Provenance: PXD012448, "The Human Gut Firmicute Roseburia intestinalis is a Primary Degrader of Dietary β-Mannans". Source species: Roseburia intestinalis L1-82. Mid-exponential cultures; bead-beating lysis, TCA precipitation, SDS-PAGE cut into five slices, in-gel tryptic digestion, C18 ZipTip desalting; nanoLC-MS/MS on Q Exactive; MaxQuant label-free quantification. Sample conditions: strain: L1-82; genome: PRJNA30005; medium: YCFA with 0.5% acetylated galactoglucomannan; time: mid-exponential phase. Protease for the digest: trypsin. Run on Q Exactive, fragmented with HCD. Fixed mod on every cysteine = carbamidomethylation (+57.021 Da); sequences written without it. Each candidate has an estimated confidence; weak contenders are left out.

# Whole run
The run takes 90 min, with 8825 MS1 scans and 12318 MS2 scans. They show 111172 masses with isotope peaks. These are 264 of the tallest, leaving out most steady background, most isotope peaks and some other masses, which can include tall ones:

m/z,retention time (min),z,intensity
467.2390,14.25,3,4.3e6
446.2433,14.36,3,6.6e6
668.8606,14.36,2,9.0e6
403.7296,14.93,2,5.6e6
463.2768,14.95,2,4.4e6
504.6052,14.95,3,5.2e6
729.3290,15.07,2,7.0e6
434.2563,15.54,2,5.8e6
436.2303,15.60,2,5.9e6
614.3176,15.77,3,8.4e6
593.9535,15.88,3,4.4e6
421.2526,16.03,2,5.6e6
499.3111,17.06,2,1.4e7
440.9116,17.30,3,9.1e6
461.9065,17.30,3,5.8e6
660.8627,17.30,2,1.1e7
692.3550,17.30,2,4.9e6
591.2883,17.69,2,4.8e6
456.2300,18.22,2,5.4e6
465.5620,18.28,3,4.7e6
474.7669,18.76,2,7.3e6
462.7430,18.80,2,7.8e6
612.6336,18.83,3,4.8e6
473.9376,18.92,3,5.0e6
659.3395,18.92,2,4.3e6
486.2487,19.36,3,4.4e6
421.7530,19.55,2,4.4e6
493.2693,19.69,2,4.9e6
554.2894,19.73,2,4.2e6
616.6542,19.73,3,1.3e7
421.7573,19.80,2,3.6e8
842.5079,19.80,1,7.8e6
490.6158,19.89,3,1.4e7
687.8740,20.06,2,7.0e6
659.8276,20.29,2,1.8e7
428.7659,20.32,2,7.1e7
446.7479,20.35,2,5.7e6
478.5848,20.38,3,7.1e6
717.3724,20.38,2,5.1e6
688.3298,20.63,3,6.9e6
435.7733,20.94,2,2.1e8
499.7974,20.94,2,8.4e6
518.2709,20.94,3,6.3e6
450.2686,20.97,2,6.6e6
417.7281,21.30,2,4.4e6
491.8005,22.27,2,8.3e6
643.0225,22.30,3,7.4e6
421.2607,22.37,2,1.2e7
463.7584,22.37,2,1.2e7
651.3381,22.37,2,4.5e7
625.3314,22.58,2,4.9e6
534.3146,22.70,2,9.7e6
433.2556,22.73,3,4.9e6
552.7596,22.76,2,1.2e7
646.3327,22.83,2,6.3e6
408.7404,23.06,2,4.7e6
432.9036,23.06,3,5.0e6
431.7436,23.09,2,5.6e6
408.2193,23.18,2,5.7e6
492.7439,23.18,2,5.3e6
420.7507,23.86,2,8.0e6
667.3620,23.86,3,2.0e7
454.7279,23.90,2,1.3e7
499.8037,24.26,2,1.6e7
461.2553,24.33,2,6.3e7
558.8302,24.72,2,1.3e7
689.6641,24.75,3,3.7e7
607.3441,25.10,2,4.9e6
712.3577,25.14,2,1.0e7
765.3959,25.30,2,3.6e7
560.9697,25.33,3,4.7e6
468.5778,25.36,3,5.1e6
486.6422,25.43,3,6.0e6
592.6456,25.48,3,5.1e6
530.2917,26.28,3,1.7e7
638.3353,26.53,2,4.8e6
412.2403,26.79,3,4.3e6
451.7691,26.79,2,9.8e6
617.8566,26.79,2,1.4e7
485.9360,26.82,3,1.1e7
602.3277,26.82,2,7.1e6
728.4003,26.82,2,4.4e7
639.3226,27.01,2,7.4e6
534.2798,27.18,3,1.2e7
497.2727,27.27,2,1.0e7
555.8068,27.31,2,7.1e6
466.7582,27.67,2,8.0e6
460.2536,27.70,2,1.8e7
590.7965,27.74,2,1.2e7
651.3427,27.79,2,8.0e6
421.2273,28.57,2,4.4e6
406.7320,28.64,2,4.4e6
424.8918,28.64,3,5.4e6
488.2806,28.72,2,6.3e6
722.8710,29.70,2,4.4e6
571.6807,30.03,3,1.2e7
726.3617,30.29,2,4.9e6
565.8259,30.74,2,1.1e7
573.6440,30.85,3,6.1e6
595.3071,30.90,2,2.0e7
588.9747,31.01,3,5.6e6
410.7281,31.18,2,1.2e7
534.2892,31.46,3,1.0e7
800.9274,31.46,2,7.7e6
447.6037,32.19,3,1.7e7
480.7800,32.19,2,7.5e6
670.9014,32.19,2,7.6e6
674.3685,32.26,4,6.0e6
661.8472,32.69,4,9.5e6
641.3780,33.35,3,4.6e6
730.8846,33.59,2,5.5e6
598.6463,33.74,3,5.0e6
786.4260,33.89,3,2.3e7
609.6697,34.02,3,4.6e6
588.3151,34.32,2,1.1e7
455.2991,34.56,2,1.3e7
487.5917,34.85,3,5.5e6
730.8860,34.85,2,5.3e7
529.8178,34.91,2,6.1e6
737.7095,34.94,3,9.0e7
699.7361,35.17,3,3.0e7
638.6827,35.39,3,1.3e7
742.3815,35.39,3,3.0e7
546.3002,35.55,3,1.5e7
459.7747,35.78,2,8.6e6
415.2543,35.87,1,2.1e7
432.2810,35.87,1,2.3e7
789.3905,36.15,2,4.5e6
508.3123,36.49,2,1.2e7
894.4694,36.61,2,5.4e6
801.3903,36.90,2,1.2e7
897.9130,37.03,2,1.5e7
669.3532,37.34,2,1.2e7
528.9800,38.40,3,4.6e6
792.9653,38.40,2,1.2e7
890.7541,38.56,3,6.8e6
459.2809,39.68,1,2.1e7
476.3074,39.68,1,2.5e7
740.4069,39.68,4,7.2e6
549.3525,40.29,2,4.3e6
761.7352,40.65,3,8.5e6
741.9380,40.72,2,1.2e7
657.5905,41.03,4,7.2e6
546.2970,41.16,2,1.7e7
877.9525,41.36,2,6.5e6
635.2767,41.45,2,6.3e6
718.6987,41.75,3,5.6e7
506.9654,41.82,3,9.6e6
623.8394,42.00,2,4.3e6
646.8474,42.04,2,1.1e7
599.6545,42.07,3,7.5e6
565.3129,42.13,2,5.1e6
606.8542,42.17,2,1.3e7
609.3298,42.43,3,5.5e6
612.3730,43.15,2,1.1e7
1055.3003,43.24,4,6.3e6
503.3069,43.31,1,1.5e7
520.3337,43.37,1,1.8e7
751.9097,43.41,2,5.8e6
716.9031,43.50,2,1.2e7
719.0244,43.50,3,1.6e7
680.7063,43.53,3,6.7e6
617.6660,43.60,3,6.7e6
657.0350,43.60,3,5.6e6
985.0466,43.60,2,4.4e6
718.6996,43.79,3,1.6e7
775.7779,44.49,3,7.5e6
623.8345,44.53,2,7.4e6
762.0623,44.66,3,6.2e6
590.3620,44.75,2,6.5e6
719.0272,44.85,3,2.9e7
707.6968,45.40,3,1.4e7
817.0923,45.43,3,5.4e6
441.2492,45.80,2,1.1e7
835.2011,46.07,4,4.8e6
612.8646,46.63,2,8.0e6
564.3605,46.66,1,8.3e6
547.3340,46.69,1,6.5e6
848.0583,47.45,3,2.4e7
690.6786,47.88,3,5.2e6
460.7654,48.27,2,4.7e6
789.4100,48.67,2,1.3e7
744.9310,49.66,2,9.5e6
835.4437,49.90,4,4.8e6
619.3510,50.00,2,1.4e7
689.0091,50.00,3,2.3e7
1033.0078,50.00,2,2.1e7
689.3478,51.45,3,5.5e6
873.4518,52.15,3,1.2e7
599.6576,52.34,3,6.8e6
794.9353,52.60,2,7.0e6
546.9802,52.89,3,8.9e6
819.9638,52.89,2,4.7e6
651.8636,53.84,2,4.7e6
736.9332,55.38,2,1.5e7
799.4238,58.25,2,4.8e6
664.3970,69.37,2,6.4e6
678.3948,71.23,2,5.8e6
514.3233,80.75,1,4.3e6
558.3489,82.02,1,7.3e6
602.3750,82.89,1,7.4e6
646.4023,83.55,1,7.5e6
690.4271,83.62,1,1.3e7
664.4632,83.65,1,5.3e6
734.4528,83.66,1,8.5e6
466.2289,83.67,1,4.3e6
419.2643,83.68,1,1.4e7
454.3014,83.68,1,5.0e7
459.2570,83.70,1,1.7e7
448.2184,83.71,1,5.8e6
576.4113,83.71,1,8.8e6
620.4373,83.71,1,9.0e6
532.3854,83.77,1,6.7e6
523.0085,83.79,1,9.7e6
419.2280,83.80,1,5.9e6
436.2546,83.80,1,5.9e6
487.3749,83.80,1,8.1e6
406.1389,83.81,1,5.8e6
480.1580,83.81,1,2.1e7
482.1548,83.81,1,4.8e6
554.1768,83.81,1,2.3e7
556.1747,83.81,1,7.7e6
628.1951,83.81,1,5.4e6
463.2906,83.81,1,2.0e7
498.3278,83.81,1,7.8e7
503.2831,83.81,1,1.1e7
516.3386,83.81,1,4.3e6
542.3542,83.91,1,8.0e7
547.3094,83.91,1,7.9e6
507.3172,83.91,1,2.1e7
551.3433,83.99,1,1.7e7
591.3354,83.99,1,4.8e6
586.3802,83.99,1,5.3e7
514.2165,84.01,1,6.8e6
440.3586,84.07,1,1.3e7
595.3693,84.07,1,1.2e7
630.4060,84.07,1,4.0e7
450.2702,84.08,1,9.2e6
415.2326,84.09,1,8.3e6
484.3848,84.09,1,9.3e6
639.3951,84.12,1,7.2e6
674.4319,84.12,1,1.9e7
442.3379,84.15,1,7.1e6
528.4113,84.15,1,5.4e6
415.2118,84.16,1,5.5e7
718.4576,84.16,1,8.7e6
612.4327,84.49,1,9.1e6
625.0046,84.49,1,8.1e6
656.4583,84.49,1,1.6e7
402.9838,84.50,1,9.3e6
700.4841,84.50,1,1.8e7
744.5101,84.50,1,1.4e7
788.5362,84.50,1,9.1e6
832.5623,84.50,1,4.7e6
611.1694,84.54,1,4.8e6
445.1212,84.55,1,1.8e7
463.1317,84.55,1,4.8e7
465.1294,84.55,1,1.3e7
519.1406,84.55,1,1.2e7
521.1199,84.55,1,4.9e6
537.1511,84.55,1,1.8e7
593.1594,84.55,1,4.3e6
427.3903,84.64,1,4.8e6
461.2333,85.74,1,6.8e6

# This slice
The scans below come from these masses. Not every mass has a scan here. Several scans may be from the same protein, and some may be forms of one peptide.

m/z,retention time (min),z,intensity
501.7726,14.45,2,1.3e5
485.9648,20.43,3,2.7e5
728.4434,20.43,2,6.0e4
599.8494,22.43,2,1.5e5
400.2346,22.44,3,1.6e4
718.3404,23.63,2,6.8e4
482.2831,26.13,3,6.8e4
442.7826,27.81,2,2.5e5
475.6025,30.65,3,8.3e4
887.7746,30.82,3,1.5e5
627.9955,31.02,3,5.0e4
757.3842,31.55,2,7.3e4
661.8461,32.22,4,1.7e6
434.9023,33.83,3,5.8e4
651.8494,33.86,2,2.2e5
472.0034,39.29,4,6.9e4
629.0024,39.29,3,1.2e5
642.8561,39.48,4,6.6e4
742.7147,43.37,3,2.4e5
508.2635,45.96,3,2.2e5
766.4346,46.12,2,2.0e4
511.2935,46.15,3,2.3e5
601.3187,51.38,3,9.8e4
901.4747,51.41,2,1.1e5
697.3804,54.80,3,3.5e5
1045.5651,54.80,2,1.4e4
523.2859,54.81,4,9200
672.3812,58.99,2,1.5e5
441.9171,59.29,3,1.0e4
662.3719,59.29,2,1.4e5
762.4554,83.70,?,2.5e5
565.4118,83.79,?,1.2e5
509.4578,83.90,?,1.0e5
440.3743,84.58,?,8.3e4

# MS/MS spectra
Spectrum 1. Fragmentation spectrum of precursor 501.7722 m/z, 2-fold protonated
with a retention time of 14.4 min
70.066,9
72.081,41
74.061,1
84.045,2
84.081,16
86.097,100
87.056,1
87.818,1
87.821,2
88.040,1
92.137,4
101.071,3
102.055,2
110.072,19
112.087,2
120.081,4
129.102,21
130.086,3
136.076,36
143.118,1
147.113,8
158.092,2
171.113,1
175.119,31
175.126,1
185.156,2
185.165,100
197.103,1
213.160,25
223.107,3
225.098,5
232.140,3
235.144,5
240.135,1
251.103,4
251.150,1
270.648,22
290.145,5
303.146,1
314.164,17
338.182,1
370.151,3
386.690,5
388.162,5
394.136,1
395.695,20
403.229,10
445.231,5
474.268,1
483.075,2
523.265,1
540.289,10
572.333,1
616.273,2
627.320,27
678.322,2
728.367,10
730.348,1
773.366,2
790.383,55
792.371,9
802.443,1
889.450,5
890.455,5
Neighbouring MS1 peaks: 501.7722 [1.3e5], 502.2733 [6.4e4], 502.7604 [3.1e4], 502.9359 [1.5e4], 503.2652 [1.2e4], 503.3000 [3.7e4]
First choice: LVYSHIDR
Reliability: secure
From: 4-deoxy-L-threo-5-hexosulose-uronate ketol-isomerase (kduI, C7G7K5)
Annotation: 72.081 = immonium V | 86.097 = immonium L/I | 88.040 = immonium D | 110.072 = immonium H | 112.087 = immonium R-NH3 | 136.076 = immonium Y | 158.092 = y1-NH3 | 175.119 = y1 | 185.165 = a2 | 197.103 = internal-SH-CO | 213.160 = b2 | 223.107 = internal-YS-CO | 225.098 = internal-SH | 251.103 = internal-YS | 251.150 = internal-HI | 270.648 = y4²⁺ | 290.145 = y2 | 314.164 = y5²⁺ | 338.182 = internal-SHI | 370.151 = internal-YSH-H2O | 386.690 = y6-H2O²⁺ | 388.162 = internal-YSH | 395.695 = y6²⁺ | 403.229 = y3 | 445.231 = y7²⁺ | 523.265 = y4-NH3 | 540.289 = y4 | 627.320 = y5 | 790.383 = y6 | 889.450 = y7 | 890.455 = y7 iso1

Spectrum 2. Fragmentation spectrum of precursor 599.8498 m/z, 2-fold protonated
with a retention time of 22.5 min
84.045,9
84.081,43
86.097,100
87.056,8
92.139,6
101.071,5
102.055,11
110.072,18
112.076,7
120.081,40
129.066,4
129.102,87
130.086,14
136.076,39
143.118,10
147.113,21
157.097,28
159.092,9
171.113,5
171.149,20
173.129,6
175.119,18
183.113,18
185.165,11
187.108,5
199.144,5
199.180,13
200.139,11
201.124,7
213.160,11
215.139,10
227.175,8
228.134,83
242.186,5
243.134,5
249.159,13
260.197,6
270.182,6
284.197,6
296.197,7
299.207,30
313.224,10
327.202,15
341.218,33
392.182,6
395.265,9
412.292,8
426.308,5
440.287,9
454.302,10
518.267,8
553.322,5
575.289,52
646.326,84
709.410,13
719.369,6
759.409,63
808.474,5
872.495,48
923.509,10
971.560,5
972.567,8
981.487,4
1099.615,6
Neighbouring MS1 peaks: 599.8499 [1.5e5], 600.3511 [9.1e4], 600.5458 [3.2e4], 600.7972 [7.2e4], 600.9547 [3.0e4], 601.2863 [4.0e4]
First choice: VGAVLLAGGQGTR
Reliability: secure
From: UTP--glucose-1-phosphate uridylyltransferase (ROSINTL182_08623, C7GFB8)
Annotation: 84.045 = immonium Q-NH3 | 86.097 = immonium L/I | 101.071 = immonium Q | 129.066 = internal-GA | 129.102 = a2 | 143.118 = internal-AV-CO | 157.097 = b2 | 171.113 = internal-AV | 175.119 = y1 | 185.165 = internal-VL-CO | 199.180 = internal-LL-CO | 200.139 = a3 | 213.160 = internal-VL | 227.175 = internal-LL | 228.134 = b3 | 284.197 = internal-AVL | 299.207 = a4 | 327.202 = b4 | 341.218 = internal-GAVL | 412.292 = a5 | 440.287 = b5 | 518.267 = y5 | 575.289 = y6 | 646.326 = y7 | 759.409 = y8 | 872.495 = y9 | 971.560 = y10 | 1099.615 = y12

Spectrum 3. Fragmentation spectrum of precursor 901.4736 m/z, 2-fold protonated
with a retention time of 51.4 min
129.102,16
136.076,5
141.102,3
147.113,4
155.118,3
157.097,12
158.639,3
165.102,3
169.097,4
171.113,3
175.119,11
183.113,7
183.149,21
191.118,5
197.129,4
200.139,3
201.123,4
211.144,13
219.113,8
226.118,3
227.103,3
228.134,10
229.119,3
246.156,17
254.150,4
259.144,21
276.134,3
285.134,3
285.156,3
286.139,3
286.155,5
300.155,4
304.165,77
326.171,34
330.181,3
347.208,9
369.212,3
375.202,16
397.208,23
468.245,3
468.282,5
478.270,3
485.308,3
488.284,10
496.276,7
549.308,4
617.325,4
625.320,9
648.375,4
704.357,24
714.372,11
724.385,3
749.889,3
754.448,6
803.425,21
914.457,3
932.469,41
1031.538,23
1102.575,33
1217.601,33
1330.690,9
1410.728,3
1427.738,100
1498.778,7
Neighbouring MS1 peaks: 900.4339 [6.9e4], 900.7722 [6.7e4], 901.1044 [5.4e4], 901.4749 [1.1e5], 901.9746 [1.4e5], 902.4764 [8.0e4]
First choice: GVFAPLDAVEVSEIEAR
Reliability: secure
From: UTP--glucose-1-phosphate uridylyltransferase (ROSINTL182_08623, C7GFB8)
Annotation: 129.102 = a2 | 141.102 = internal-AP-CO | 157.097 = b2 | 169.097 = internal-AP | 171.113 = internal-AV | 175.119 = y1 | 183.149 = internal-PL-CO | 191.118 = internal-FA-CO | 201.123 = internal-LD-CO | 211.144 = internal-PL | 219.113 = internal-FA | 229.119 = internal-LD | 246.156 = y2 | 286.139 = internal-DAV | 286.155 = b3-H2O | 300.155 = internal-LDA | 304.165 = b3 | 326.171 = internal-PLD | 347.208 = a4 | 375.202 = b4 | 397.208 = internal-APLD | 488.284 = y4 | 496.276 = internal-PLDAV | 617.325 = y5 | 625.320 = internal-PLDAVE | 704.357 = y6 | 714.372 = y13²⁺ | 749.889 = y14²⁺ | 803.425 = y7 | 914.457 = y8-H2O | 932.469 = y8 | 1031.538 = y9 | 1102.575 = y10 | 1217.601 = y11 | 1330.690 = y12 | 1427.738 = b14 | 1498.778 = y14

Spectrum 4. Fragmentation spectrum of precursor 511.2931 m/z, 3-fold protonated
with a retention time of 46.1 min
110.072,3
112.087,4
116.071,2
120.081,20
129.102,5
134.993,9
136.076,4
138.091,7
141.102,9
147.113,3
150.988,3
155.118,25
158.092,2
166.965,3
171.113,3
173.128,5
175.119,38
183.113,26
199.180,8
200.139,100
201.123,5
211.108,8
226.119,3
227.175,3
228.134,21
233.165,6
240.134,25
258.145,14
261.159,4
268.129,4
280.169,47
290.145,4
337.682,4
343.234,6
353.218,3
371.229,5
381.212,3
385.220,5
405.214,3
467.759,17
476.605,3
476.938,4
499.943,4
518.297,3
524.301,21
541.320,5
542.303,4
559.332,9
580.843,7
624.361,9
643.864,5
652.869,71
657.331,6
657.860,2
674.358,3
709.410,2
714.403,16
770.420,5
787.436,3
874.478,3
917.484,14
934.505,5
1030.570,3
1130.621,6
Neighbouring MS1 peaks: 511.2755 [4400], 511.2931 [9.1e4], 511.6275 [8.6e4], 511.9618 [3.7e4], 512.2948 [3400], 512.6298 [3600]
First choice: NLGSLIFIDLRDR
Reliability: secure
From: Aspartate--tRNA ligase (aspS, C7G6Y7)
Annotation: 112.087 = immonium R-NH3 | 120.081 = immonium F | 158.092 = y1-NH3 | 171.113 = internal-LG | 173.128 = internal-SL-CO | 175.119 = y1 | 183.113 = internal-SL-H2O | 199.180 = internal-LI-CO | 200.139 = a2 | 201.123 = internal-SL | 211.108 = b2-NH3 | 227.175 = internal-LI | 228.134 = b2 | 233.165 = internal-IF-CO | 240.134 = internal-LGS-H2O | 258.145 = internal-LGS | 261.159 = internal-IF | 268.129 = b3-NH3 | 280.169 = y4²⁺ | 290.145 = y2 | 337.682 = y5²⁺ | 371.229 = internal-LGSL | 385.220 = y6-H2O²⁺ | 467.759 = y7²⁺ | 524.301 = y8²⁺ | 541.320 = y4-H2O | 542.303 = y4-NH3 | 559.332 = y4 | 580.843 = y9²⁺ | 624.361 = y10²⁺ | 643.864 = y11-H2O²⁺ | 652.869 = y11²⁺ | 657.331 = y5-NH3 | 674.358 = y5 | 709.410 = y12²⁺ | 770.420 = y6-NH3 | 787.436 = y6 | 917.484 = y7-NH3 | 934.505 = y7 | 1030.570 = y8-NH3

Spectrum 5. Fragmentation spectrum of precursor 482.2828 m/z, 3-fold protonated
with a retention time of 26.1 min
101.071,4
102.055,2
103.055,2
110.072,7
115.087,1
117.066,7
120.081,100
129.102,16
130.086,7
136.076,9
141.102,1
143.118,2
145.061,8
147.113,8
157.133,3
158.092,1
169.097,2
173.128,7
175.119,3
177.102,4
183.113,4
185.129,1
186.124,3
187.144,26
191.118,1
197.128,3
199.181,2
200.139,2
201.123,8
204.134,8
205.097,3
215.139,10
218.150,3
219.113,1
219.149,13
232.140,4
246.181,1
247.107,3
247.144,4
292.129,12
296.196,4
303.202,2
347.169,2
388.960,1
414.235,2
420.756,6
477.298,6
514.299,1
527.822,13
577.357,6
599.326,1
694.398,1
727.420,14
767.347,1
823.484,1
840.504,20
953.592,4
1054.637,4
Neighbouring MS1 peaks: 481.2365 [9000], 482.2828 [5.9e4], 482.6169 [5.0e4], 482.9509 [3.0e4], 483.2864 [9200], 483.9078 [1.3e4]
First choice: SGFVTIIGRPNVGK
Reliability: secure
From: GTPase Era (era, C7GAH2)
Annotation: 117.066 = a2 | 120.081 = immonium F | 129.102 = y1-H2O | 130.086 = y1-NH3 | 145.061 = b2 | 147.113 = y1 | 173.128 = internal-VT-CO | 177.102 = internal-GF-CO | 183.113 = internal-VT-H2O | 186.124 = y2-H2O | 187.144 = internal-TI-CO | 197.128 = internal-TI-H2O | 201.123 = internal-VT | 204.134 = y2 | 205.097 = internal-GF | 215.139 = internal-TI | 219.149 = internal-FV-CO | 247.144 = internal-FV | 292.129 = b3 | 303.202 = y3 | 420.756 = y8²⁺ | 477.298 = y9²⁺ | 514.299 = y5 | 527.822 = y10²⁺ | 577.357 = y11²⁺ | 727.420 = y7 | 823.484 = y8-NH3 | 840.504 = y8 | 953.592 = y9 | 1054.637 = y10

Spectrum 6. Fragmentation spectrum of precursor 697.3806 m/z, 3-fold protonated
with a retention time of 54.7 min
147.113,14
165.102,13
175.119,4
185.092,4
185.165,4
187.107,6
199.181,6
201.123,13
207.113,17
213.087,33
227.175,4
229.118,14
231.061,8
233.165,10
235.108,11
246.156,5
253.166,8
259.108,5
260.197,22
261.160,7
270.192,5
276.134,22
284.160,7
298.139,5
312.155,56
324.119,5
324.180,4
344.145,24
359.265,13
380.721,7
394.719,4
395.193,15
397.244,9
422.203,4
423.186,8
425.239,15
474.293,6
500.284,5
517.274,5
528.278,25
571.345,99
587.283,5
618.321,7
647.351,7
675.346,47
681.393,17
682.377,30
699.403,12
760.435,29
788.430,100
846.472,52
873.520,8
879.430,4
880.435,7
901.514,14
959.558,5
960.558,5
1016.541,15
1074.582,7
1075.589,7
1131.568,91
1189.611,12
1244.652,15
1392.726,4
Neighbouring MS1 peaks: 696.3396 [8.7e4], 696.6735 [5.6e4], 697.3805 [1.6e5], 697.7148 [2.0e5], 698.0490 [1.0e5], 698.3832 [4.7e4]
First choice: LREEFLIDDLFQPDVIK
Reliability: secure
From: 4-deoxy-L-threo-5-hexosulose-uronate ketol-isomerase (kduI, C7G7K5)
Annotation: 147.113 = y1 | 185.092 = internal-PD-CO | 199.181 = internal-LI-CO | 201.123 = internal-ID-CO | 213.087 = internal-PD | 227.175 = internal-LI | 229.118 = internal-ID | 231.061 = internal-DD | 233.165 = internal-FL-CO | 253.166 = b2-NH3 | 260.197 = y2 | 261.160 = internal-FL | 270.192 = b2 | 276.134 = internal-FQ | 312.155 = internal-PDV | 344.145 = internal-IDD | 359.265 = y3 | 394.719 = b6²⁺ | 425.239 = internal-PDVI | 474.293 = y4 | 500.284 = a4 | 528.278 = b4 | 571.345 = y5 | 647.351 = a5 | 675.346 = b5 | 681.393 = y6-H2O | 682.377 = y6-NH3 | 699.403 = y6 | 760.435 = a6 | 788.430 = b6 | 846.472 = y7 | 873.520 = a7 | 901.514 = b7 | 959.558 = y8 | 960.558 = y8 iso1 | 1016.541 = b8 | 1074.582 = y9 | 1075.589 = y9 iso1 | 1131.568 = b9 | 1189.611 = y10 | 1244.652 = b10

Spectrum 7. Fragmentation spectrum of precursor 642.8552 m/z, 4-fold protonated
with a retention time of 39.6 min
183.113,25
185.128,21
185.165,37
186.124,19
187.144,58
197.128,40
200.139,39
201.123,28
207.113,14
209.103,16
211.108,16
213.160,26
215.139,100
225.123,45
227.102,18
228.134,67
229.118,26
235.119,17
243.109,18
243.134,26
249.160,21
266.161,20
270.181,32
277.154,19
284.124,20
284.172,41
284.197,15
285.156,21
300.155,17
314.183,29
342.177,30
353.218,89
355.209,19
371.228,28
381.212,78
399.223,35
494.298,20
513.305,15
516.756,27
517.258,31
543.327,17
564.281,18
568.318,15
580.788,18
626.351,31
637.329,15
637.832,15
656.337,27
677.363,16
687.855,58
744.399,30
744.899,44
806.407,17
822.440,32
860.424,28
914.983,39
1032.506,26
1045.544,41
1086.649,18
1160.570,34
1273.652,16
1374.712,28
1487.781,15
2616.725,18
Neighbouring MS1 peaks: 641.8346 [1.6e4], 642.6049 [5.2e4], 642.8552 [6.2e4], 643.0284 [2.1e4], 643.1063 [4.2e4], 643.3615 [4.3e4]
First choice: ELGVINIGGAGVITIDGKEYNVAHK with an M+1 precursor
Reliability: secure
From: 4-deoxy-L-threo-5-hexosulose-uronate ketol-isomerase (kduI, C7G7K5)
Annotation: 185.165 = internal-VI-CO | 186.124 = internal-GK | 200.139 = internal-IN-CO | 201.123 = internal-ID-CO | 209.103 = internal-AH | 213.160 = internal-VI | 215.139 = a2 | 225.123 = b2-H2O | 228.134 = internal-IN | 229.118 = internal-ID | 243.109 = internal-GGAG | 243.134 = b2 | 266.161 = y2-H2O | 270.181 = internal-LGV | 284.172 = y2 | 285.156 = internal-NIG | 300.155 = b3 | 342.177 = internal-NIGG | 355.209 = y3 | 371.228 = a4 | 381.212 = b4-H2O | 399.223 = b4 | 494.298 = b5-H2O | 568.318 = y5 | 580.788 = y10²⁺ | 626.351 = b6 | 637.329 = y11²⁺ | 637.832 = y11²⁺ iso1 | 687.855 = y12²⁺ | 744.399 = y13²⁺ | 744.899 = y13²⁺ iso1 | 822.440 = y15²⁺ | 860.424 = y7 | 914.983 = y18²⁺ | 1045.544 = y9 | 1160.570 = y10 | 1273.652 = y11 | 1374.712 = y12 | 1487.781 = y13

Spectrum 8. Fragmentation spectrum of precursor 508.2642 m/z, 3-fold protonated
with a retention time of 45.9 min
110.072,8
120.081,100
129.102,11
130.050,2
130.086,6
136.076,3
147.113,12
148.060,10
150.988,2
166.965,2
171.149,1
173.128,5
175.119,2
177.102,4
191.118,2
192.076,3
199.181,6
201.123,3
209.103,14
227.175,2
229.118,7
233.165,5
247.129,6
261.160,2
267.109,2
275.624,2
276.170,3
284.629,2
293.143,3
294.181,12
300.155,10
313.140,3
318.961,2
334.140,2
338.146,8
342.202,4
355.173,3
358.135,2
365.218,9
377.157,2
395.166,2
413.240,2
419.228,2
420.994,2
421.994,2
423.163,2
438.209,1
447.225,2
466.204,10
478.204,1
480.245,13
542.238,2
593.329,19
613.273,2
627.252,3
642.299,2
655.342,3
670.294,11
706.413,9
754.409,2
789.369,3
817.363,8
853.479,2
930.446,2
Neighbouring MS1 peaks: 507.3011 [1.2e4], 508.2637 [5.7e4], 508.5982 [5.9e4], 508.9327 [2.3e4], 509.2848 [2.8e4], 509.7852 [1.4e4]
First choice: AHEQFGFLLDAFK
Reliability: secure
From: Aspartate--tRNA ligase (aspS, C7G6Y7)
Annotation: 110.072 = immonium H | 120.081 = immonium F | 129.102 = y1-H2O | 130.086 = y1-NH3 | 147.113 = y1 | 199.181 = internal-LL-CO | 201.123 = internal-LD-CO | 209.103 = b2 | 227.175 = internal-LL | 229.118 = internal-LD | 233.165 = internal-FL-CO | 261.160 = internal-FL | 267.109 = internal-HE | 276.170 = y2-H2O | 294.181 = y2 | 300.155 = internal-LDA | 334.140 = internal-DAF | 338.146 = b3 | 342.202 = internal-LLD | 365.218 = y3 | 377.157 = internal-HEQ-H2O | 395.166 = internal-HEQ | 413.240 = internal-LLDA | 438.209 = a4 | 447.225 = internal-LDAF | 466.204 = b4 | 480.245 = y4 | 542.238 = internal-HEQF | 593.329 = y5 | 613.273 = b5 | 642.299 = a6 | 670.294 = b6 | 706.413 = y6 | 789.369 = a7 | 817.363 = b7 | 853.479 = y7 | 930.446 = b8

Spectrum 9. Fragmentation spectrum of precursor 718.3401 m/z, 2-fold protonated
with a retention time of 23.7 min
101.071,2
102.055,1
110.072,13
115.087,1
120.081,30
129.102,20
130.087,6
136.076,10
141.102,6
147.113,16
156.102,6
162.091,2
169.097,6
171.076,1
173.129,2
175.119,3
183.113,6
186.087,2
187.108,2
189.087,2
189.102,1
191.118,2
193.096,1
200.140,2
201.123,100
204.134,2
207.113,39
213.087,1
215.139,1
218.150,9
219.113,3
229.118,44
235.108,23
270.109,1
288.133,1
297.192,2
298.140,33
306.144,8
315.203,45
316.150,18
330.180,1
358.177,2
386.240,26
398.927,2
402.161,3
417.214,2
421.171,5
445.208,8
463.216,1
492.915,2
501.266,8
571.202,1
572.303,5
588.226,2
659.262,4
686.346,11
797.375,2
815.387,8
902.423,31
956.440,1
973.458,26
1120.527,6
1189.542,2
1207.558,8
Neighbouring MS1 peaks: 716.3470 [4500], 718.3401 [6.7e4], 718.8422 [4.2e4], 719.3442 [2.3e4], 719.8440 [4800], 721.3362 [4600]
First choice: DISFASENADAPAK
Reliability: secure
From: 4-deoxy-L-threo-5-hexosulose-uronate ketol-isomerase (kduI, C7G7K5)
Annotation: 102.055 = immonium E | 120.081 = immonium F | 129.102 = y1-H2O | 130.087 = y1-NH3 | 141.102 = internal-AP-CO | 147.113 = y1 | 169.097 = internal-AP | 186.087 = internal-NA | 191.118 = internal-FA-CO | 200.140 = y2-H2O | 201.123 = a2 | 207.113 = internal-SF-CO | 218.150 = y2 | 219.113 = internal-FA | 229.118 = b2 | 235.108 = internal-SF | 288.133 = internal-SFA-H2O | 297.192 = y3-H2O | 298.140 = b3-H2O | 306.144 = internal-SFA | 315.203 = y3 | 316.150 = b3 | 386.240 = y4 | 402.161 = internal-ASEN | 445.208 = b4-H2O | 463.216 = b4 | 501.266 = y5 | 572.303 = y6 | 686.346 = y7 | 797.375 = y8-H2O | 815.387 = y8 | 902.423 = y9 | 956.440 = y10-NH3 | 973.458 = y10 | 1120.527 = y11 | 1189.542 = y12-H2O | 1207.558 = y12

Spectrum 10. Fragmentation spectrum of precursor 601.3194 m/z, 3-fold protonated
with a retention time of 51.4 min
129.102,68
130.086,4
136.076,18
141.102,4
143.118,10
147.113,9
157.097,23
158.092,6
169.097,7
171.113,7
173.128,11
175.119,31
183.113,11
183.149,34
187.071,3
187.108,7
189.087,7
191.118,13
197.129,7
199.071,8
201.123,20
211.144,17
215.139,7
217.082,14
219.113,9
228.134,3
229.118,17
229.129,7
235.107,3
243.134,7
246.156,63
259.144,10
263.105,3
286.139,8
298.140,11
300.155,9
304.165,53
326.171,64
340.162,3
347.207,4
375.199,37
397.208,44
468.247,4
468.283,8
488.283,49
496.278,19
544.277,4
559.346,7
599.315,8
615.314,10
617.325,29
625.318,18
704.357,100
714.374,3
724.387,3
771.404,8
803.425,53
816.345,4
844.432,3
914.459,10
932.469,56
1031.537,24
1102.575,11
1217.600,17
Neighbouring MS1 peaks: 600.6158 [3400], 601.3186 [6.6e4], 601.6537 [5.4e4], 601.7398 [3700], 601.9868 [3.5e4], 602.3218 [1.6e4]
The same neutral mass as scan 3, in a different charge state and at about the same time. Recurring here: that scan's y5, y6, y7, y8, y9, y10, y11 and y13²⁺.
First choice: GVFAPLDAVEVSEIEAR
Reliability: secure
From: UTP--glucose-1-phosphate uridylyltransferase (ROSINTL182_08623, C7GFB8)
Annotation: 129.102 = a2 | 141.102 = internal-AP-CO | 143.118 = internal-AV-CO | 157.097 = b2 | 158.092 = y1-NH3 | 169.097 = internal-AP | 171.113 = internal-AV | 175.119 = y1 | 183.149 = internal-PL-CO | 187.071 = internal-DA | 187.108 = internal-VS | 189.087 = internal-SE-CO | 191.118 = internal-FA-CO | 199.071 = internal-SE-H2O | 201.123 = internal-LD-CO | 211.144 = internal-PL | 215.139 = internal-EI-CO | 217.082 = internal-SE | 219.113 = internal-FA | 229.118 = internal-LD | 229.129 = y2-NH3 | 243.134 = internal-EI | 246.156 = y2 | 286.139 = internal-DAV | 300.155 = internal-LDA | 304.165 = b3 | 326.171 = internal-PLD | 347.207 = a4 | 375.199 = b4 | 397.208 = internal-APLD | 488.283 = y4 | 496.278 = internal-PLDAV | 599.315 = y5-H2O | 617.325 = y5 | 625.318 = internal-PLDAVE | 704.357 = y6 | 714.374 = y13²⁺ | 771.404 = b8 | 803.425 = y7 | 914.459 = y8-H2O | 932.469 = y8 | 1031.537 = y9 | 1102.575 = y10 | 1217.600 = y11

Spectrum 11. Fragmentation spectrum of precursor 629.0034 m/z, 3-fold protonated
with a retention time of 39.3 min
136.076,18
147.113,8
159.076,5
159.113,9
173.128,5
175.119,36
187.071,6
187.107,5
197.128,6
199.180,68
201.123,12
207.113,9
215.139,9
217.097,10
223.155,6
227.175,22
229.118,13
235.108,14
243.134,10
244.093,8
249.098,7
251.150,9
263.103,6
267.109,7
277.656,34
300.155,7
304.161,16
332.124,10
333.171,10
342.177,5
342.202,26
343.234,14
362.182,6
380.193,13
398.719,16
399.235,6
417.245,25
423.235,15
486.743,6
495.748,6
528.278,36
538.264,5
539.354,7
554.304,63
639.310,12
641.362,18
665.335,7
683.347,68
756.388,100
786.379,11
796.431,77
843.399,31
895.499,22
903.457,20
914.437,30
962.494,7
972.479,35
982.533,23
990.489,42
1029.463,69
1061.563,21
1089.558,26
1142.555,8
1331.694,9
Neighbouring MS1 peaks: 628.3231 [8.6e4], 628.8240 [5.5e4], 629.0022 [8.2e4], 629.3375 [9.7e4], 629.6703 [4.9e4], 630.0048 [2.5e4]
First choice: RLEEIDFSVLEHIER
Reliability: secure
From: UTP--glucose-1-phosphate uridylyltransferase (ROSINTL182_08623, C7GFB8)
Annotation: 159.113 = internal-SV-CO | 175.119 = y1 | 187.107 = internal-SV | 201.123 = internal-ID-CO | 207.113 = internal-FS-CO | 215.139 = internal-LE-CO | 217.097 = internal-FS-H2O | 223.155 = internal-HI-CO | 229.118 = internal-ID | 235.108 = internal-FS | 243.134 = internal-LE | 249.098 = internal-EH-H2O | 251.150 = internal-HI | 263.103 = internal-DF | 267.109 = internal-EH | 277.656 = y4²⁺ | 304.161 = y2 | 333.171 = y5-H2O²⁺ | 342.177 = y5²⁺ | 342.202 = internal-VLE | 362.182 = internal-LEH-H2O | 380.193 = internal-LEH | 398.719 = y6²⁺ | 399.235 = b3 | 417.245 = y3 | 486.743 = b8-H2O²⁺ | 495.748 = b8²⁺ | 528.278 = b4 | 554.304 = y4 | 641.362 = b5 | 665.335 = y5-H2O | 683.347 = y5 | 756.388 = b6 | 796.431 = y6 | 895.499 = y7 | 903.457 = b7 | 962.494 = a8 | 972.479 = b8-H2O | 982.533 = y8 | 990.489 = b8 | 1061.563 = a9 | 1089.558 = b9 | 1331.694 = b11

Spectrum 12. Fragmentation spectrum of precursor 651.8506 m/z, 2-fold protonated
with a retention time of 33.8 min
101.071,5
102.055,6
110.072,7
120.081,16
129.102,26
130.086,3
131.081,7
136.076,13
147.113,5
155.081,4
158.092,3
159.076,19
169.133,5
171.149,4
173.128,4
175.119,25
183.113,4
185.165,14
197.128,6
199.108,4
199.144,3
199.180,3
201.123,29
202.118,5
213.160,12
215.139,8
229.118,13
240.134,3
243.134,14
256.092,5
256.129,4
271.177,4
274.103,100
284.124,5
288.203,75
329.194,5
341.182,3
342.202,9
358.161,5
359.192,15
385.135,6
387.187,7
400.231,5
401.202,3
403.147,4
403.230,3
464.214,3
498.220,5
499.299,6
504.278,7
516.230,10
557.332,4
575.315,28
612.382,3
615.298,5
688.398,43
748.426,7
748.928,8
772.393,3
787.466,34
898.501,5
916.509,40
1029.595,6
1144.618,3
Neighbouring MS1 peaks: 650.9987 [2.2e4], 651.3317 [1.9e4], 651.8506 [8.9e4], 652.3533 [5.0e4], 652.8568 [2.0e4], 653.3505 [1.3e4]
First choice: TGDIEVIATDIR
Reliability: secure
From: Aspartate--tRNA ligase (aspS, C7G6Y7)
Annotation: 102.055 = immonium E | 131.081 = a2 | 158.092 = y1-NH3 | 159.076 = b2 | 175.119 = y1 | 185.165 = internal-VI-CO | 201.123 = internal-DI-CO | 213.160 = internal-VI | 215.139 = internal-IE-CO | 229.118 = internal-DI | 243.134 = internal-IE | 256.092 = b3-H2O | 271.177 = y2-NH3 | 274.103 = b3 | 288.203 = y2 | 342.202 = internal-IEV | 358.161 = internal-DIE | 359.192 = a4 | 387.187 = b4 | 401.202 = internal-IATD | 403.230 = y3 | 498.220 = b5-H2O | 504.278 = y4 | 516.230 = b5 | 575.315 = y5 | 615.298 = b6 | 688.398 = y6 | 787.466 = y7 | 898.501 = y8-H2O | 916.509 = y8 | 1029.595 = y9 | 1144.618 = y10
Apparently also in the isolation window: DGKYPVLNSAM[Oxidation]M[Oxidation]LVAPGR (3+, m/z 651.00): 329.194 = y3 | 400.231 = y4 | 464.214 = b4 | 499.299 = y5 | 612.382 = y6

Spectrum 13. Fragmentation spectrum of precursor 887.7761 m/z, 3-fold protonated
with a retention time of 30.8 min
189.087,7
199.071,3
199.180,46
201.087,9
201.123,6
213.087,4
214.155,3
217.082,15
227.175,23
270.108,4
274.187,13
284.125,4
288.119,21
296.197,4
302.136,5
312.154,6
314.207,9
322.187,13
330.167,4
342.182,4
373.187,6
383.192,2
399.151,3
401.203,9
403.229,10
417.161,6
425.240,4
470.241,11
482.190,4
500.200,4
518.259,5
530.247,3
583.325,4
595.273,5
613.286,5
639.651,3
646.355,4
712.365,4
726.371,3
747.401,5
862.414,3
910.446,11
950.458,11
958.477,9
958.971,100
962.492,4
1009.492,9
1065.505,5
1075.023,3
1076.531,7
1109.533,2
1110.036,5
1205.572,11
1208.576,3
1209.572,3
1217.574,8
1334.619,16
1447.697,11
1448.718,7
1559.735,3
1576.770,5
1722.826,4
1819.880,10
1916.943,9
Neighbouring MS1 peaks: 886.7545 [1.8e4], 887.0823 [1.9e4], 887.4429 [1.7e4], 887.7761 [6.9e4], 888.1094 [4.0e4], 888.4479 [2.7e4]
First choice: ILSEAETPPFQIEENSQTKDEVR with an M+1 precursor
Reliability: secure
From: Aspartate--tRNA ligase (aspS, C7G6Y7)
Annotation: 189.087 = internal-SE-CO | 199.071 = internal-SE-H2O | 199.180 = a2 | 201.087 = internal-EA | 201.123 = internal-LS | 217.082 = internal-SE | 227.175 = b2 | 270.108 = internal-SEA-H2O | 274.187 = y2 | 284.125 = internal-AET-H2O | 288.119 = internal-SEA | 296.197 = b3-H2O | 302.136 = internal-AET | 312.154 = internal-LSE-H2O | 314.207 = b3 | 330.167 = internal-LSE | 342.182 = internal-PPF | 373.187 = internal-PFQ | 401.203 = internal-LSEA | 403.229 = y3 | 417.161 = internal-SEAE | 425.240 = b4-H2O | 470.241 = internal-PPFQ | 518.259 = y4 | 583.325 = internal-PPFQI | 646.355 = y5 | 712.365 = internal-PPFQIE | 726.371 = b7-H2O | 747.401 = y6 | 910.446 = y15²⁺ | 950.458 = y16-NH3²⁺ | 958.971 = y16²⁺ | 962.492 = y8 | 1009.492 = y17²⁺ | 1065.505 = y18-NH3²⁺ | 1076.531 = y9 | 1109.533 = y19²⁺ | 1110.036 = y19²⁺ iso1 | 1205.572 = y10 | 1208.576 = y21-H2O²⁺ | 1217.574 = y21²⁺ | 1334.619 = y11 | 1447.697 = y12 | 1722.826 = y14 | 1819.880 = y15 | 1916.943 = y16

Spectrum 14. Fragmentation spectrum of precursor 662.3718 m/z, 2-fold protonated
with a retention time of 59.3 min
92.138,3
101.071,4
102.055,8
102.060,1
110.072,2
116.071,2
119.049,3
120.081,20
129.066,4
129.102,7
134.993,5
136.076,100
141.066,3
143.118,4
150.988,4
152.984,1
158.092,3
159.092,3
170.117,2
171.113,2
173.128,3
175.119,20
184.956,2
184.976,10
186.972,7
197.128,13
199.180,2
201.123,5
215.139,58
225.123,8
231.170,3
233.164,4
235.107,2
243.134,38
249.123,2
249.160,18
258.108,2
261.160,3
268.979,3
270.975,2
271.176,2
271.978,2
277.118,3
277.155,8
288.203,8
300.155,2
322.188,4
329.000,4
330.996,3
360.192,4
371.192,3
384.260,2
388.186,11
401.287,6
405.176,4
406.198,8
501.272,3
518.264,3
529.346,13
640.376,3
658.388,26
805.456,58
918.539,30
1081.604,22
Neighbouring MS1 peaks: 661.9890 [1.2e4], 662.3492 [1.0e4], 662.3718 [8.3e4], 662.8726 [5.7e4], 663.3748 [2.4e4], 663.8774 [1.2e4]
First choice: ELYLFEQLLR
Reliability: secure
From: UTP--glucose-1-phosphate uridylyltransferase (ROSINTL182_08623, C7GFB8)
Annotation: 101.071 = immonium Q | 102.055 = a1 | 120.081 = immonium F | 136.076 = immonium Y | 158.092 = y1-NH3 | 175.119 = y1 | 215.139 = a2 | 225.123 = b2-H2O | 233.164 = internal-LF-CO | 243.134 = b2 | 249.123 = internal-FE-CO | 249.160 = internal-LY-CO | 258.108 = internal-EQ | 261.160 = internal-LF | 271.176 = y2-NH3 | 277.118 = internal-FE | 277.155 = internal-LY | 288.203 = y2 | 371.192 = internal-EQL | 384.260 = y3-NH3 | 388.186 = b3-H2O | 401.287 = y3 | 405.176 = internal-FEQ | 406.198 = b3 | 501.272 = b4-H2O | 518.264 = internal-LFEQ | 529.346 = y4 | 640.376 = y5-H2O | 658.388 = y5 | 805.456 = y6 | 918.539 = y7 | 1081.604 = y8

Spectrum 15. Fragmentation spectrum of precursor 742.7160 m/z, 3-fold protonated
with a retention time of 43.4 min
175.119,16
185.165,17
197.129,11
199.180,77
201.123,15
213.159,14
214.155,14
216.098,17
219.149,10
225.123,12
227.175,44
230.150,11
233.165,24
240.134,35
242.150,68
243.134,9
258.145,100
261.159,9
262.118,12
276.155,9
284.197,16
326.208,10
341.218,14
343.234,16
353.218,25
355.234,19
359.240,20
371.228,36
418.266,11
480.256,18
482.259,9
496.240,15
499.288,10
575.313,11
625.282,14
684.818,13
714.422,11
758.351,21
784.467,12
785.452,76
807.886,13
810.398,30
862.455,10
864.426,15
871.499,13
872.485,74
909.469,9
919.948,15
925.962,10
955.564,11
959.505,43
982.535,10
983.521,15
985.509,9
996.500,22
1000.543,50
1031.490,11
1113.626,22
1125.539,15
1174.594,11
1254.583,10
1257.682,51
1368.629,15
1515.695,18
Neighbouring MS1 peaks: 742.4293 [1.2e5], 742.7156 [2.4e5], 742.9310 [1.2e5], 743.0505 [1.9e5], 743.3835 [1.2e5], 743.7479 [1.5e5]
First choice: SGILQLVFNEESVGKEGYEK
Reliability: uncertain
Alternative assignments: SGILQIVFNEESVGKEGYEK - uncertain
From: Aspartate--tRNA ligase (aspS, C7G6Y7)
Annotation (top candidate): 230.150 = a3 | 240.134 = b3-H2O | 258.145 = b3 | 276.155 = y2 | 284.197 = internal-GIL | 341.218 = internal-QLV | 343.234 = a4 | 353.218 = b4-H2O | 355.234 = internal-ILQ | 371.228 = b4 | 482.259 = b5-NH3 | 496.240 = y4 | 499.288 = b5 | 625.282 = y5 | 684.818 = y12²⁺ | 758.351 = y13²⁺ | 807.886 = y14²⁺ | 810.398 = y7 | 864.426 = y15²⁺ | 909.469 = y8 | 919.948 = y16-NH3²⁺ | 996.500 = y9 | 1125.539 = y10 | 1254.583 = y11 | 1368.629 = y12 | 1515.695 = y13
Apparently also in the isolation window: MKLIEVIAGVNTPDETVSAIK (3+, m/z 743.41): 418.266 = y4 | 714.422 = b6 | 862.455 = y8 | 955.564 = b9 | 959.505 = y9 | 1174.594 = y11

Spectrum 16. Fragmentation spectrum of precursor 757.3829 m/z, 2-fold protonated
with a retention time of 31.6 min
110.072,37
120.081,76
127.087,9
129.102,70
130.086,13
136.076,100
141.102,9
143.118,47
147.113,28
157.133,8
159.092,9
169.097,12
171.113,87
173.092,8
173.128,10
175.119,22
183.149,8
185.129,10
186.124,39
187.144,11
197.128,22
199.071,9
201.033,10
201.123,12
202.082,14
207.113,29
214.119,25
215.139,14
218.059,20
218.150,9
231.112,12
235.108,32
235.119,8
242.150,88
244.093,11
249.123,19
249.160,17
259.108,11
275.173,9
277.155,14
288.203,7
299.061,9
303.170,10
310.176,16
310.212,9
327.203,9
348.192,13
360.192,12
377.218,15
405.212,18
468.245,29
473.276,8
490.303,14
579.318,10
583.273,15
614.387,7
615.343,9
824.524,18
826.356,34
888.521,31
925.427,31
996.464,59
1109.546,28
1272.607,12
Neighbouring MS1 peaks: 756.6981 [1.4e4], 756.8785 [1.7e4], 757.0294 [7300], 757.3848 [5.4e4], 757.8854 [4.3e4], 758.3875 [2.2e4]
First choice: GLAYLAVNEDGTYK
Reliability: secure
From: Aspartate--tRNA ligase (aspS, C7G6Y7)
Annotation: 129.102 = y1-H2O | 130.086 = y1-NH3 | 136.076 = immonium Y | 143.118 = a2 | 147.113 = y1 | 157.133 = internal-LA-CO | 171.113 = b2 | 185.129 = internal-LA | 186.124 = internal-VN-CO | 207.113 = internal-AY-CO | 214.119 = internal-VN | 235.108 = internal-AY | 242.150 = b3 | 244.093 = internal-NE | 249.160 = internal-YL-CO | 277.155 = internal-YL | 310.176 = y2 | 348.192 = internal-LAY | 377.218 = a4 | 405.212 = b4 | 468.245 = y4 | 583.273 = y5 | 826.356 = y7 | 925.427 = y8 | 996.464 = y9 | 1109.546 = y10 | 1272.607 = y11

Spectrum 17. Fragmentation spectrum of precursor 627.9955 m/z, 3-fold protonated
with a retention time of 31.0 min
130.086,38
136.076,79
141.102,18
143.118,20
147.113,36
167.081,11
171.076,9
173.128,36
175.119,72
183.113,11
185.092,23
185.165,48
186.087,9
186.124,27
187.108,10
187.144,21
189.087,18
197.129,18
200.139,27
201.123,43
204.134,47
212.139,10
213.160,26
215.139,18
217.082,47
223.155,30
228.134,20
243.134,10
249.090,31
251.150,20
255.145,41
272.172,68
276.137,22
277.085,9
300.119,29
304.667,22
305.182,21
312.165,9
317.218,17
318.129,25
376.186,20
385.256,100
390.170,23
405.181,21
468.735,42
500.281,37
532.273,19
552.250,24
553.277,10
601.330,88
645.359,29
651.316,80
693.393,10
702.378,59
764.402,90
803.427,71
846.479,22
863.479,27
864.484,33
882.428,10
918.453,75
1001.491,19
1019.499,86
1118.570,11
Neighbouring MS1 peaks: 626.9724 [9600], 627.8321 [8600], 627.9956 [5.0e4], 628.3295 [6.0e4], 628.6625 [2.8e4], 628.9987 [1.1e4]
First choice: M[Oxidation]KEFVIVTDTTTDLPR
Reliability: secure
From: DegV domain-containing protein (RIL182_02947, C7GAB5)
Annotation: 173.128 = internal-VT-CO | 175.119 = y1 | 183.113 = internal-VT-H2O | 185.165 = internal-VI-CO | 189.087 = internal-TD-CO | 201.123 = internal-VT | 212.139 = b2-CH4SO | 213.160 = internal-VI | 217.082 = internal-TD | 255.145 = y2-NH3 | 272.172 = y2 | 276.137 = b2 | 300.119 = internal-TDT-H2O | 318.129 = internal-TDT | 376.186 = internal-EFV | 385.256 = y3 | 405.181 = b3 | 500.281 = y4 | 552.250 = b4 | 601.330 = y5 | 651.316 = b5 | 702.378 = y6 | 764.402 = b6 | 803.427 = y7 | 918.453 = y8 | 1001.491 = y9-H2O | 1019.499 = y9 | 1118.570 = y10

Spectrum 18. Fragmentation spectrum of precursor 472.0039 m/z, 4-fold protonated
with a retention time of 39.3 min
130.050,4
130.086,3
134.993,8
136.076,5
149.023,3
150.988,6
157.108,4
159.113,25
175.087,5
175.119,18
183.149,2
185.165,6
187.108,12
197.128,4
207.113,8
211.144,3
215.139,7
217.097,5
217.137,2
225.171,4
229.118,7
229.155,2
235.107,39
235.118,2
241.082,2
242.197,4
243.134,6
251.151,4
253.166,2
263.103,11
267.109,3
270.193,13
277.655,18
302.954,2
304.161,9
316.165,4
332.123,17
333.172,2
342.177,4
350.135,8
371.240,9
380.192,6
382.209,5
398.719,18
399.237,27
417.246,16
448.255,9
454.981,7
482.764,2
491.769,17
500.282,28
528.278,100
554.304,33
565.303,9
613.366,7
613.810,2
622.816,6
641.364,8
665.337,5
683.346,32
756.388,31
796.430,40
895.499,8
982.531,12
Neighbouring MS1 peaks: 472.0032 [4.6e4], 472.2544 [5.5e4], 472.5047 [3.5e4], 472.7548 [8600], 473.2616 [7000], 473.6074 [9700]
The same neutral mass as scan 11, at another charge and at about the same time. The peaks in common include that scan's y4, y4²⁺, y5, y5²⁺, y6, y6²⁺, y7 and y8.
First choice: RLEEIDFSVLEHIER
Reliability: secure
From: UTP--glucose-1-phosphate uridylyltransferase (ROSINTL182_08623, C7GFB8)
Annotation: 157.108 = y1-H2O | 159.113 = internal-SV-CO | 175.119 = y1 | 187.108 = internal-SV | 207.113 = internal-FS-CO | 215.139 = internal-LE-CO | 217.097 = internal-FS-H2O | 229.118 = internal-ID | 235.107 = internal-FS | 242.197 = a2 | 243.134 = internal-LE | 251.151 = internal-HI | 253.166 = b2-NH3 | 263.103 = internal-DF | 267.109 = internal-EH | 270.193 = b2 | 277.655 = y4²⁺ | 304.161 = y2 | 332.123 = internal-DFS-H2O | 333.172 = y5-H2O²⁺ | 342.177 = y5²⁺ | 350.135 = internal-DFS | 371.240 = a3 | 380.192 = internal-LEH | 382.209 = b3-NH3 | 398.719 = y6²⁺ | 399.237 = b3 | 417.246 = y3 | 448.255 = y7²⁺ | 482.764 = y8-H2O²⁺ | 491.769 = y8²⁺ | 500.282 = a4 | 528.278 = b4 | 554.304 = y4 | 565.303 = y9²⁺ | 613.366 = a5 | 613.810 = y10-H2O²⁺ | 622.816 = y10²⁺ | 641.364 = b5 | 665.337 = y5-H2O | 683.346 = y5 | 756.388 = b6 | 796.430 = y6 | 895.499 = y7 | 982.531 = y8

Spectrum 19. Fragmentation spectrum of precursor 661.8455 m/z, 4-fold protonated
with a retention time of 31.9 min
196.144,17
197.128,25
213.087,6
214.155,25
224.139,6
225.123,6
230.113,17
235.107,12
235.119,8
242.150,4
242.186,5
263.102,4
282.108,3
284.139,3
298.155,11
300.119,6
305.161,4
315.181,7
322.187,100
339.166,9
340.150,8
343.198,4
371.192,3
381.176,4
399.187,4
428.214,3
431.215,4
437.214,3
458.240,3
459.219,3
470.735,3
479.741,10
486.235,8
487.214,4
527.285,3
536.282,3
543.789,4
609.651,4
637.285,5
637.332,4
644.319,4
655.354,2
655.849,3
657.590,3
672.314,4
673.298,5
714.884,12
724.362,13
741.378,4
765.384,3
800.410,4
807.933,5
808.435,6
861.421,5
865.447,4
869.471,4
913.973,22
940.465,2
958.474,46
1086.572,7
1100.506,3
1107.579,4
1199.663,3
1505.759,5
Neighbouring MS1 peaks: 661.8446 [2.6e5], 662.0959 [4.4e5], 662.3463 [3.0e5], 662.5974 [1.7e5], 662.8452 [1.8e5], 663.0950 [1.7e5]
First choice: unidentified

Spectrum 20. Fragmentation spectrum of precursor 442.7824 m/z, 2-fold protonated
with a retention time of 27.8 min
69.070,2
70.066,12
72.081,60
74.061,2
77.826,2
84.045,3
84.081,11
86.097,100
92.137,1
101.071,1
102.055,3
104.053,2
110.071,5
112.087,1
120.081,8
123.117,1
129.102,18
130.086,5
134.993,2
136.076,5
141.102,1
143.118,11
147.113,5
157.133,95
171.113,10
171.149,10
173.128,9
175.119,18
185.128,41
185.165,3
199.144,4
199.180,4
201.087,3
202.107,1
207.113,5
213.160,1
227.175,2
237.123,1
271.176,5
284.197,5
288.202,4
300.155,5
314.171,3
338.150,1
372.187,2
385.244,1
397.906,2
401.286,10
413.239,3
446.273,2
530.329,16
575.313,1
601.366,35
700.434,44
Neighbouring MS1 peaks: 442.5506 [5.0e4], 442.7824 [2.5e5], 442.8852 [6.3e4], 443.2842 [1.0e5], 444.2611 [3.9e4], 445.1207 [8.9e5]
First choice: AIVAEIIR
Reliability: secure
From: GTPase Era (era, C7GAH2)
Annotation: 72.081 = immonium V | 84.045 = immonium E-H2O | 86.097 = immonium L/I | 102.055 = immonium E | 112.087 = immonium R-NH3 | 143.118 = internal-VA-CO | 157.133 = a2 | 171.113 = internal-VA | 175.119 = y1 | 185.128 = b2 | 185.165 = internal-IV-CO | 199.180 = internal-II-CO | 201.087 = internal-AE | 213.160 = internal-IV | 227.175 = internal-II | 271.176 = y2-NH3 | 284.197 = b3 | 288.202 = y2 | 300.155 = internal-VAE | 314.171 = internal-AEI | 401.286 = y3 | 413.239 = internal-IVAE | 530.329 = y4 | 601.366 = y5 | 700.434 = y6

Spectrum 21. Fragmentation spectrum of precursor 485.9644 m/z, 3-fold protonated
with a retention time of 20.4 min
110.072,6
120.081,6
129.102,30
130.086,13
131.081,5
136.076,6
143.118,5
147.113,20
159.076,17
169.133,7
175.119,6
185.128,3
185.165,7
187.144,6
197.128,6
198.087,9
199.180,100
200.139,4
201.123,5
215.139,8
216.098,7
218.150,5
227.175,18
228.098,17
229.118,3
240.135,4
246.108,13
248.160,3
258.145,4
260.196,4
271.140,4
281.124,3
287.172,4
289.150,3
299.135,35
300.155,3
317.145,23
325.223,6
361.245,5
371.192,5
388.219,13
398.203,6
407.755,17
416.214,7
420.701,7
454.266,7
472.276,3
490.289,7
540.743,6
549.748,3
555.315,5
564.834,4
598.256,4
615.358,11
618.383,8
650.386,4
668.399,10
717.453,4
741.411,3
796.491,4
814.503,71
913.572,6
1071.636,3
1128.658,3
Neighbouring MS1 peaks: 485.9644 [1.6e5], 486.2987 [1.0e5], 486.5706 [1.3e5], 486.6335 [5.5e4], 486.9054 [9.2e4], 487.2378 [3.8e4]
First choice: IITGSAVPVKETLK
Reliability: secure
From: 4-deoxy-L-threo-5-hexosulose-uronate ketol-isomerase (kduI, C7G7K5)
Annotation: 129.102 = y1-H2O | 130.086 = y1-NH3 | 131.081 = internal-TG-CO | 147.113 = y1 | 159.076 = internal-TG | 169.133 = internal-VP-CO | 187.144 = internal-IT-CO | 197.128 = internal-VP | 198.087 = internal-GSA-H2O | 199.180 = a2 | 215.139 = internal-IT | 216.098 = internal-GSA | 227.175 = b2 | 228.098 = internal-TGS-H2O | 240.135 = internal-KE-H2O | 246.108 = internal-TGS | 258.145 = internal-KE | 260.196 = y2 | 317.145 = internal-TGSA | 325.223 = internal-PVK | 361.245 = y3 | 407.755 = y7²⁺ | 454.266 = b5-H2O | 472.276 = b5 | 490.289 = y4 | 555.315 = internal-PVKET | 564.834 = y11²⁺ | 615.358 = y12²⁺ | 618.383 = y5 | 668.399 = internal-PVKETL | 717.453 = y6 | 796.491 = y7-H2O | 814.503 = y7 | 913.572 = y8 | 1071.636 = y10 | 1128.658 = y11

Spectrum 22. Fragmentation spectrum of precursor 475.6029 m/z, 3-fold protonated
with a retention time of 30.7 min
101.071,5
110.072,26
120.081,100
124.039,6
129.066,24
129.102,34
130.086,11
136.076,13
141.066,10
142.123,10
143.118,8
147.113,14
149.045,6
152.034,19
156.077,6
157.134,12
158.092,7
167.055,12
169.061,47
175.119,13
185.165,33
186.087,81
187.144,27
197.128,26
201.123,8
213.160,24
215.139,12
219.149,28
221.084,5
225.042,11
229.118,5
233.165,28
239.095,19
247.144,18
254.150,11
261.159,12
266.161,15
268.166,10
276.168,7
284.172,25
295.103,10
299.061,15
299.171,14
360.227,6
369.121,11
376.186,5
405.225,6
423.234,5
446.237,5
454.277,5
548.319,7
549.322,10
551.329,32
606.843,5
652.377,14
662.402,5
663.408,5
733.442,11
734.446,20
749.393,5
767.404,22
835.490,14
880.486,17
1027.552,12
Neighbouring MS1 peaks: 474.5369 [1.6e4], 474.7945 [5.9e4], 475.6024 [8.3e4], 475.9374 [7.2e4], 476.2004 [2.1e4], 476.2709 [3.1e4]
First choice: GQIVFLDTPGIHK
Reliability: secure
From: GTPase Era (era, C7GAH2)
Annotation: 101.071 = immonium Q | 110.072 = immonium H | 120.081 = immonium F | 129.102 = y1-H2O | 130.086 = y1-NH3 | 147.113 = y1 | 158.092 = a2 | 169.061 = b2-NH3 | 185.165 = internal-IV-CO | 186.087 = b2 | 201.123 = internal-LD-CO | 213.160 = internal-IV | 219.149 = internal-VF-CO | 229.118 = internal-LD | 233.165 = internal-FL-CO | 247.144 = internal-VF | 261.159 = internal-FL | 266.161 = y2-H2O | 268.166 = internal-PGI | 276.168 = y5²⁺ | 284.172 = y2 | 299.171 = b3 | 360.227 = internal-IVF | 376.186 = internal-FLD | 405.225 = internal-PGIH | 454.277 = y4 | 551.329 = y5 | 652.377 = y6 | 749.393 = y7-H2O | 767.404 = y7 | 880.486 = y8 | 1027.552 = y9

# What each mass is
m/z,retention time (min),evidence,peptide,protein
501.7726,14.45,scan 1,LVYSHIDR,kduI
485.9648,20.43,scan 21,IITGSAVPVKETLK,kduI
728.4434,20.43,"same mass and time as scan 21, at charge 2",IITGSAVPVKETLK,kduI
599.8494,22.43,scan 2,VGAVLLAGGQGTR,UTP--glucose-1-phosphate uridylyltransferase (C7GFB8)
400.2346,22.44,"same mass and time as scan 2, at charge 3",VGAVLLAGGQGTR,UTP--glucose-1-phosphate uridylyltransferase (C7GFB8)
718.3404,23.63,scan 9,DISFASENADAPAK,kduI
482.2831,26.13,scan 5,SGFVTIIGRPNVGK,era
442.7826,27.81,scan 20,AIVAEIIR,era
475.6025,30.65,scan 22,GQIVFLDTPGIHK,era
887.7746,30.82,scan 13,ILSEAETPPFQIEENSQTKDEVR with an M+1 precursor,aspS
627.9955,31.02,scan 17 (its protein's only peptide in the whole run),M[Oxidation]KEFVIVTDTTTDLPR,DegV domain-containing protein (C7GAB5) (rests on one peptide)
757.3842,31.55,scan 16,GLAYLAVNEDGTYK,aspS
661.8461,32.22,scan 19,unknown,-
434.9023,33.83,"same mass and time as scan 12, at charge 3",TGDIEVIATDIR,aspS
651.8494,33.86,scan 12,TGDIEVIATDIR,aspS
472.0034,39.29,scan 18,RLEEIDFSVLEHIER,UTP--glucose-1-phosphate uridylyltransferase (C7GFB8)
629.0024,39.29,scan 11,RLEEIDFSVLEHIER,UTP--glucose-1-phosphate uridylyltransferase (C7GFB8)
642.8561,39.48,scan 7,ELGVINIGGAGVITIDGKEYNVAHK with an M+1 precursor,kduI
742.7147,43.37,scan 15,SGILQLVFNEESVGKEGYEK (I or L uncertain),aspS
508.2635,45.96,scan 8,AHEQFGFLLDAFK,aspS
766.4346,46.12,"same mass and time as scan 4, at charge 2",NLGSLIFIDLRDR,aspS
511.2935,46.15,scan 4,NLGSLIFIDLRDR,aspS
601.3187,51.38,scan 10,GVFAPLDAVEVSEIEAR,UTP--glucose-1-phosphate uridylyltransferase (C7GFB8)
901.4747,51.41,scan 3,GVFAPLDAVEVSEIEAR,UTP--glucose-1-phosphate uridylyltransferase (C7GFB8)
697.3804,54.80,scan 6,LREEFLIDDLFQPDVIK,kduI
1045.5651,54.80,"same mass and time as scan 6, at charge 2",LREEFLIDDLFQPDVIK,kduI
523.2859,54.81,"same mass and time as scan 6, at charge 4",LREEFLIDDLFQPDVIK,kduI
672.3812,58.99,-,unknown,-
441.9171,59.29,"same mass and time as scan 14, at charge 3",ELYLFEQLLR,UTP--glucose-1-phosphate uridylyltransferase (C7GFB8)
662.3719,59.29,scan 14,ELYLFEQLLR,UTP--glucose-1-phosphate uridylyltransferase (C7GFB8)
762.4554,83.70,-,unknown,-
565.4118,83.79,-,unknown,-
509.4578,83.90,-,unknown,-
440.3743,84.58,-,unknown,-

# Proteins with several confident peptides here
- Scans 1, 6, 7, 9 and 21: 5 peptides of 4-deoxy-L-threo-5-hexosulose-uronate ketol-isomerase (kduI, C7G7K5). These scans cover residues 20-58, 75-99 and 110-123 of its 287 residues.
- Scans 2, 3, 10, 11, 14 and 18: 4 peptides of UTP--glucose-1-phosphate uridylyltransferase (ROSINTL182_08623, C7GFB8). These scans cover residues 34-48, 56-72, 89-101 and 118-127 of its 406 residues.
- Scans 4, 8, 12, 13, 15 and 16: 6 peptides of Aspartate--tRNA ligase (aspS, C7G6Y7). These scans cover residues 37-69, 98-132, 359-372 and 518-530 of its 597 residues.
- Scans 5, 20 and 22: 3 peptides of GTPase Era (era, C7GAH2). These scans cover residues 7-20, 56-68 and 191-198 of its 302 residues.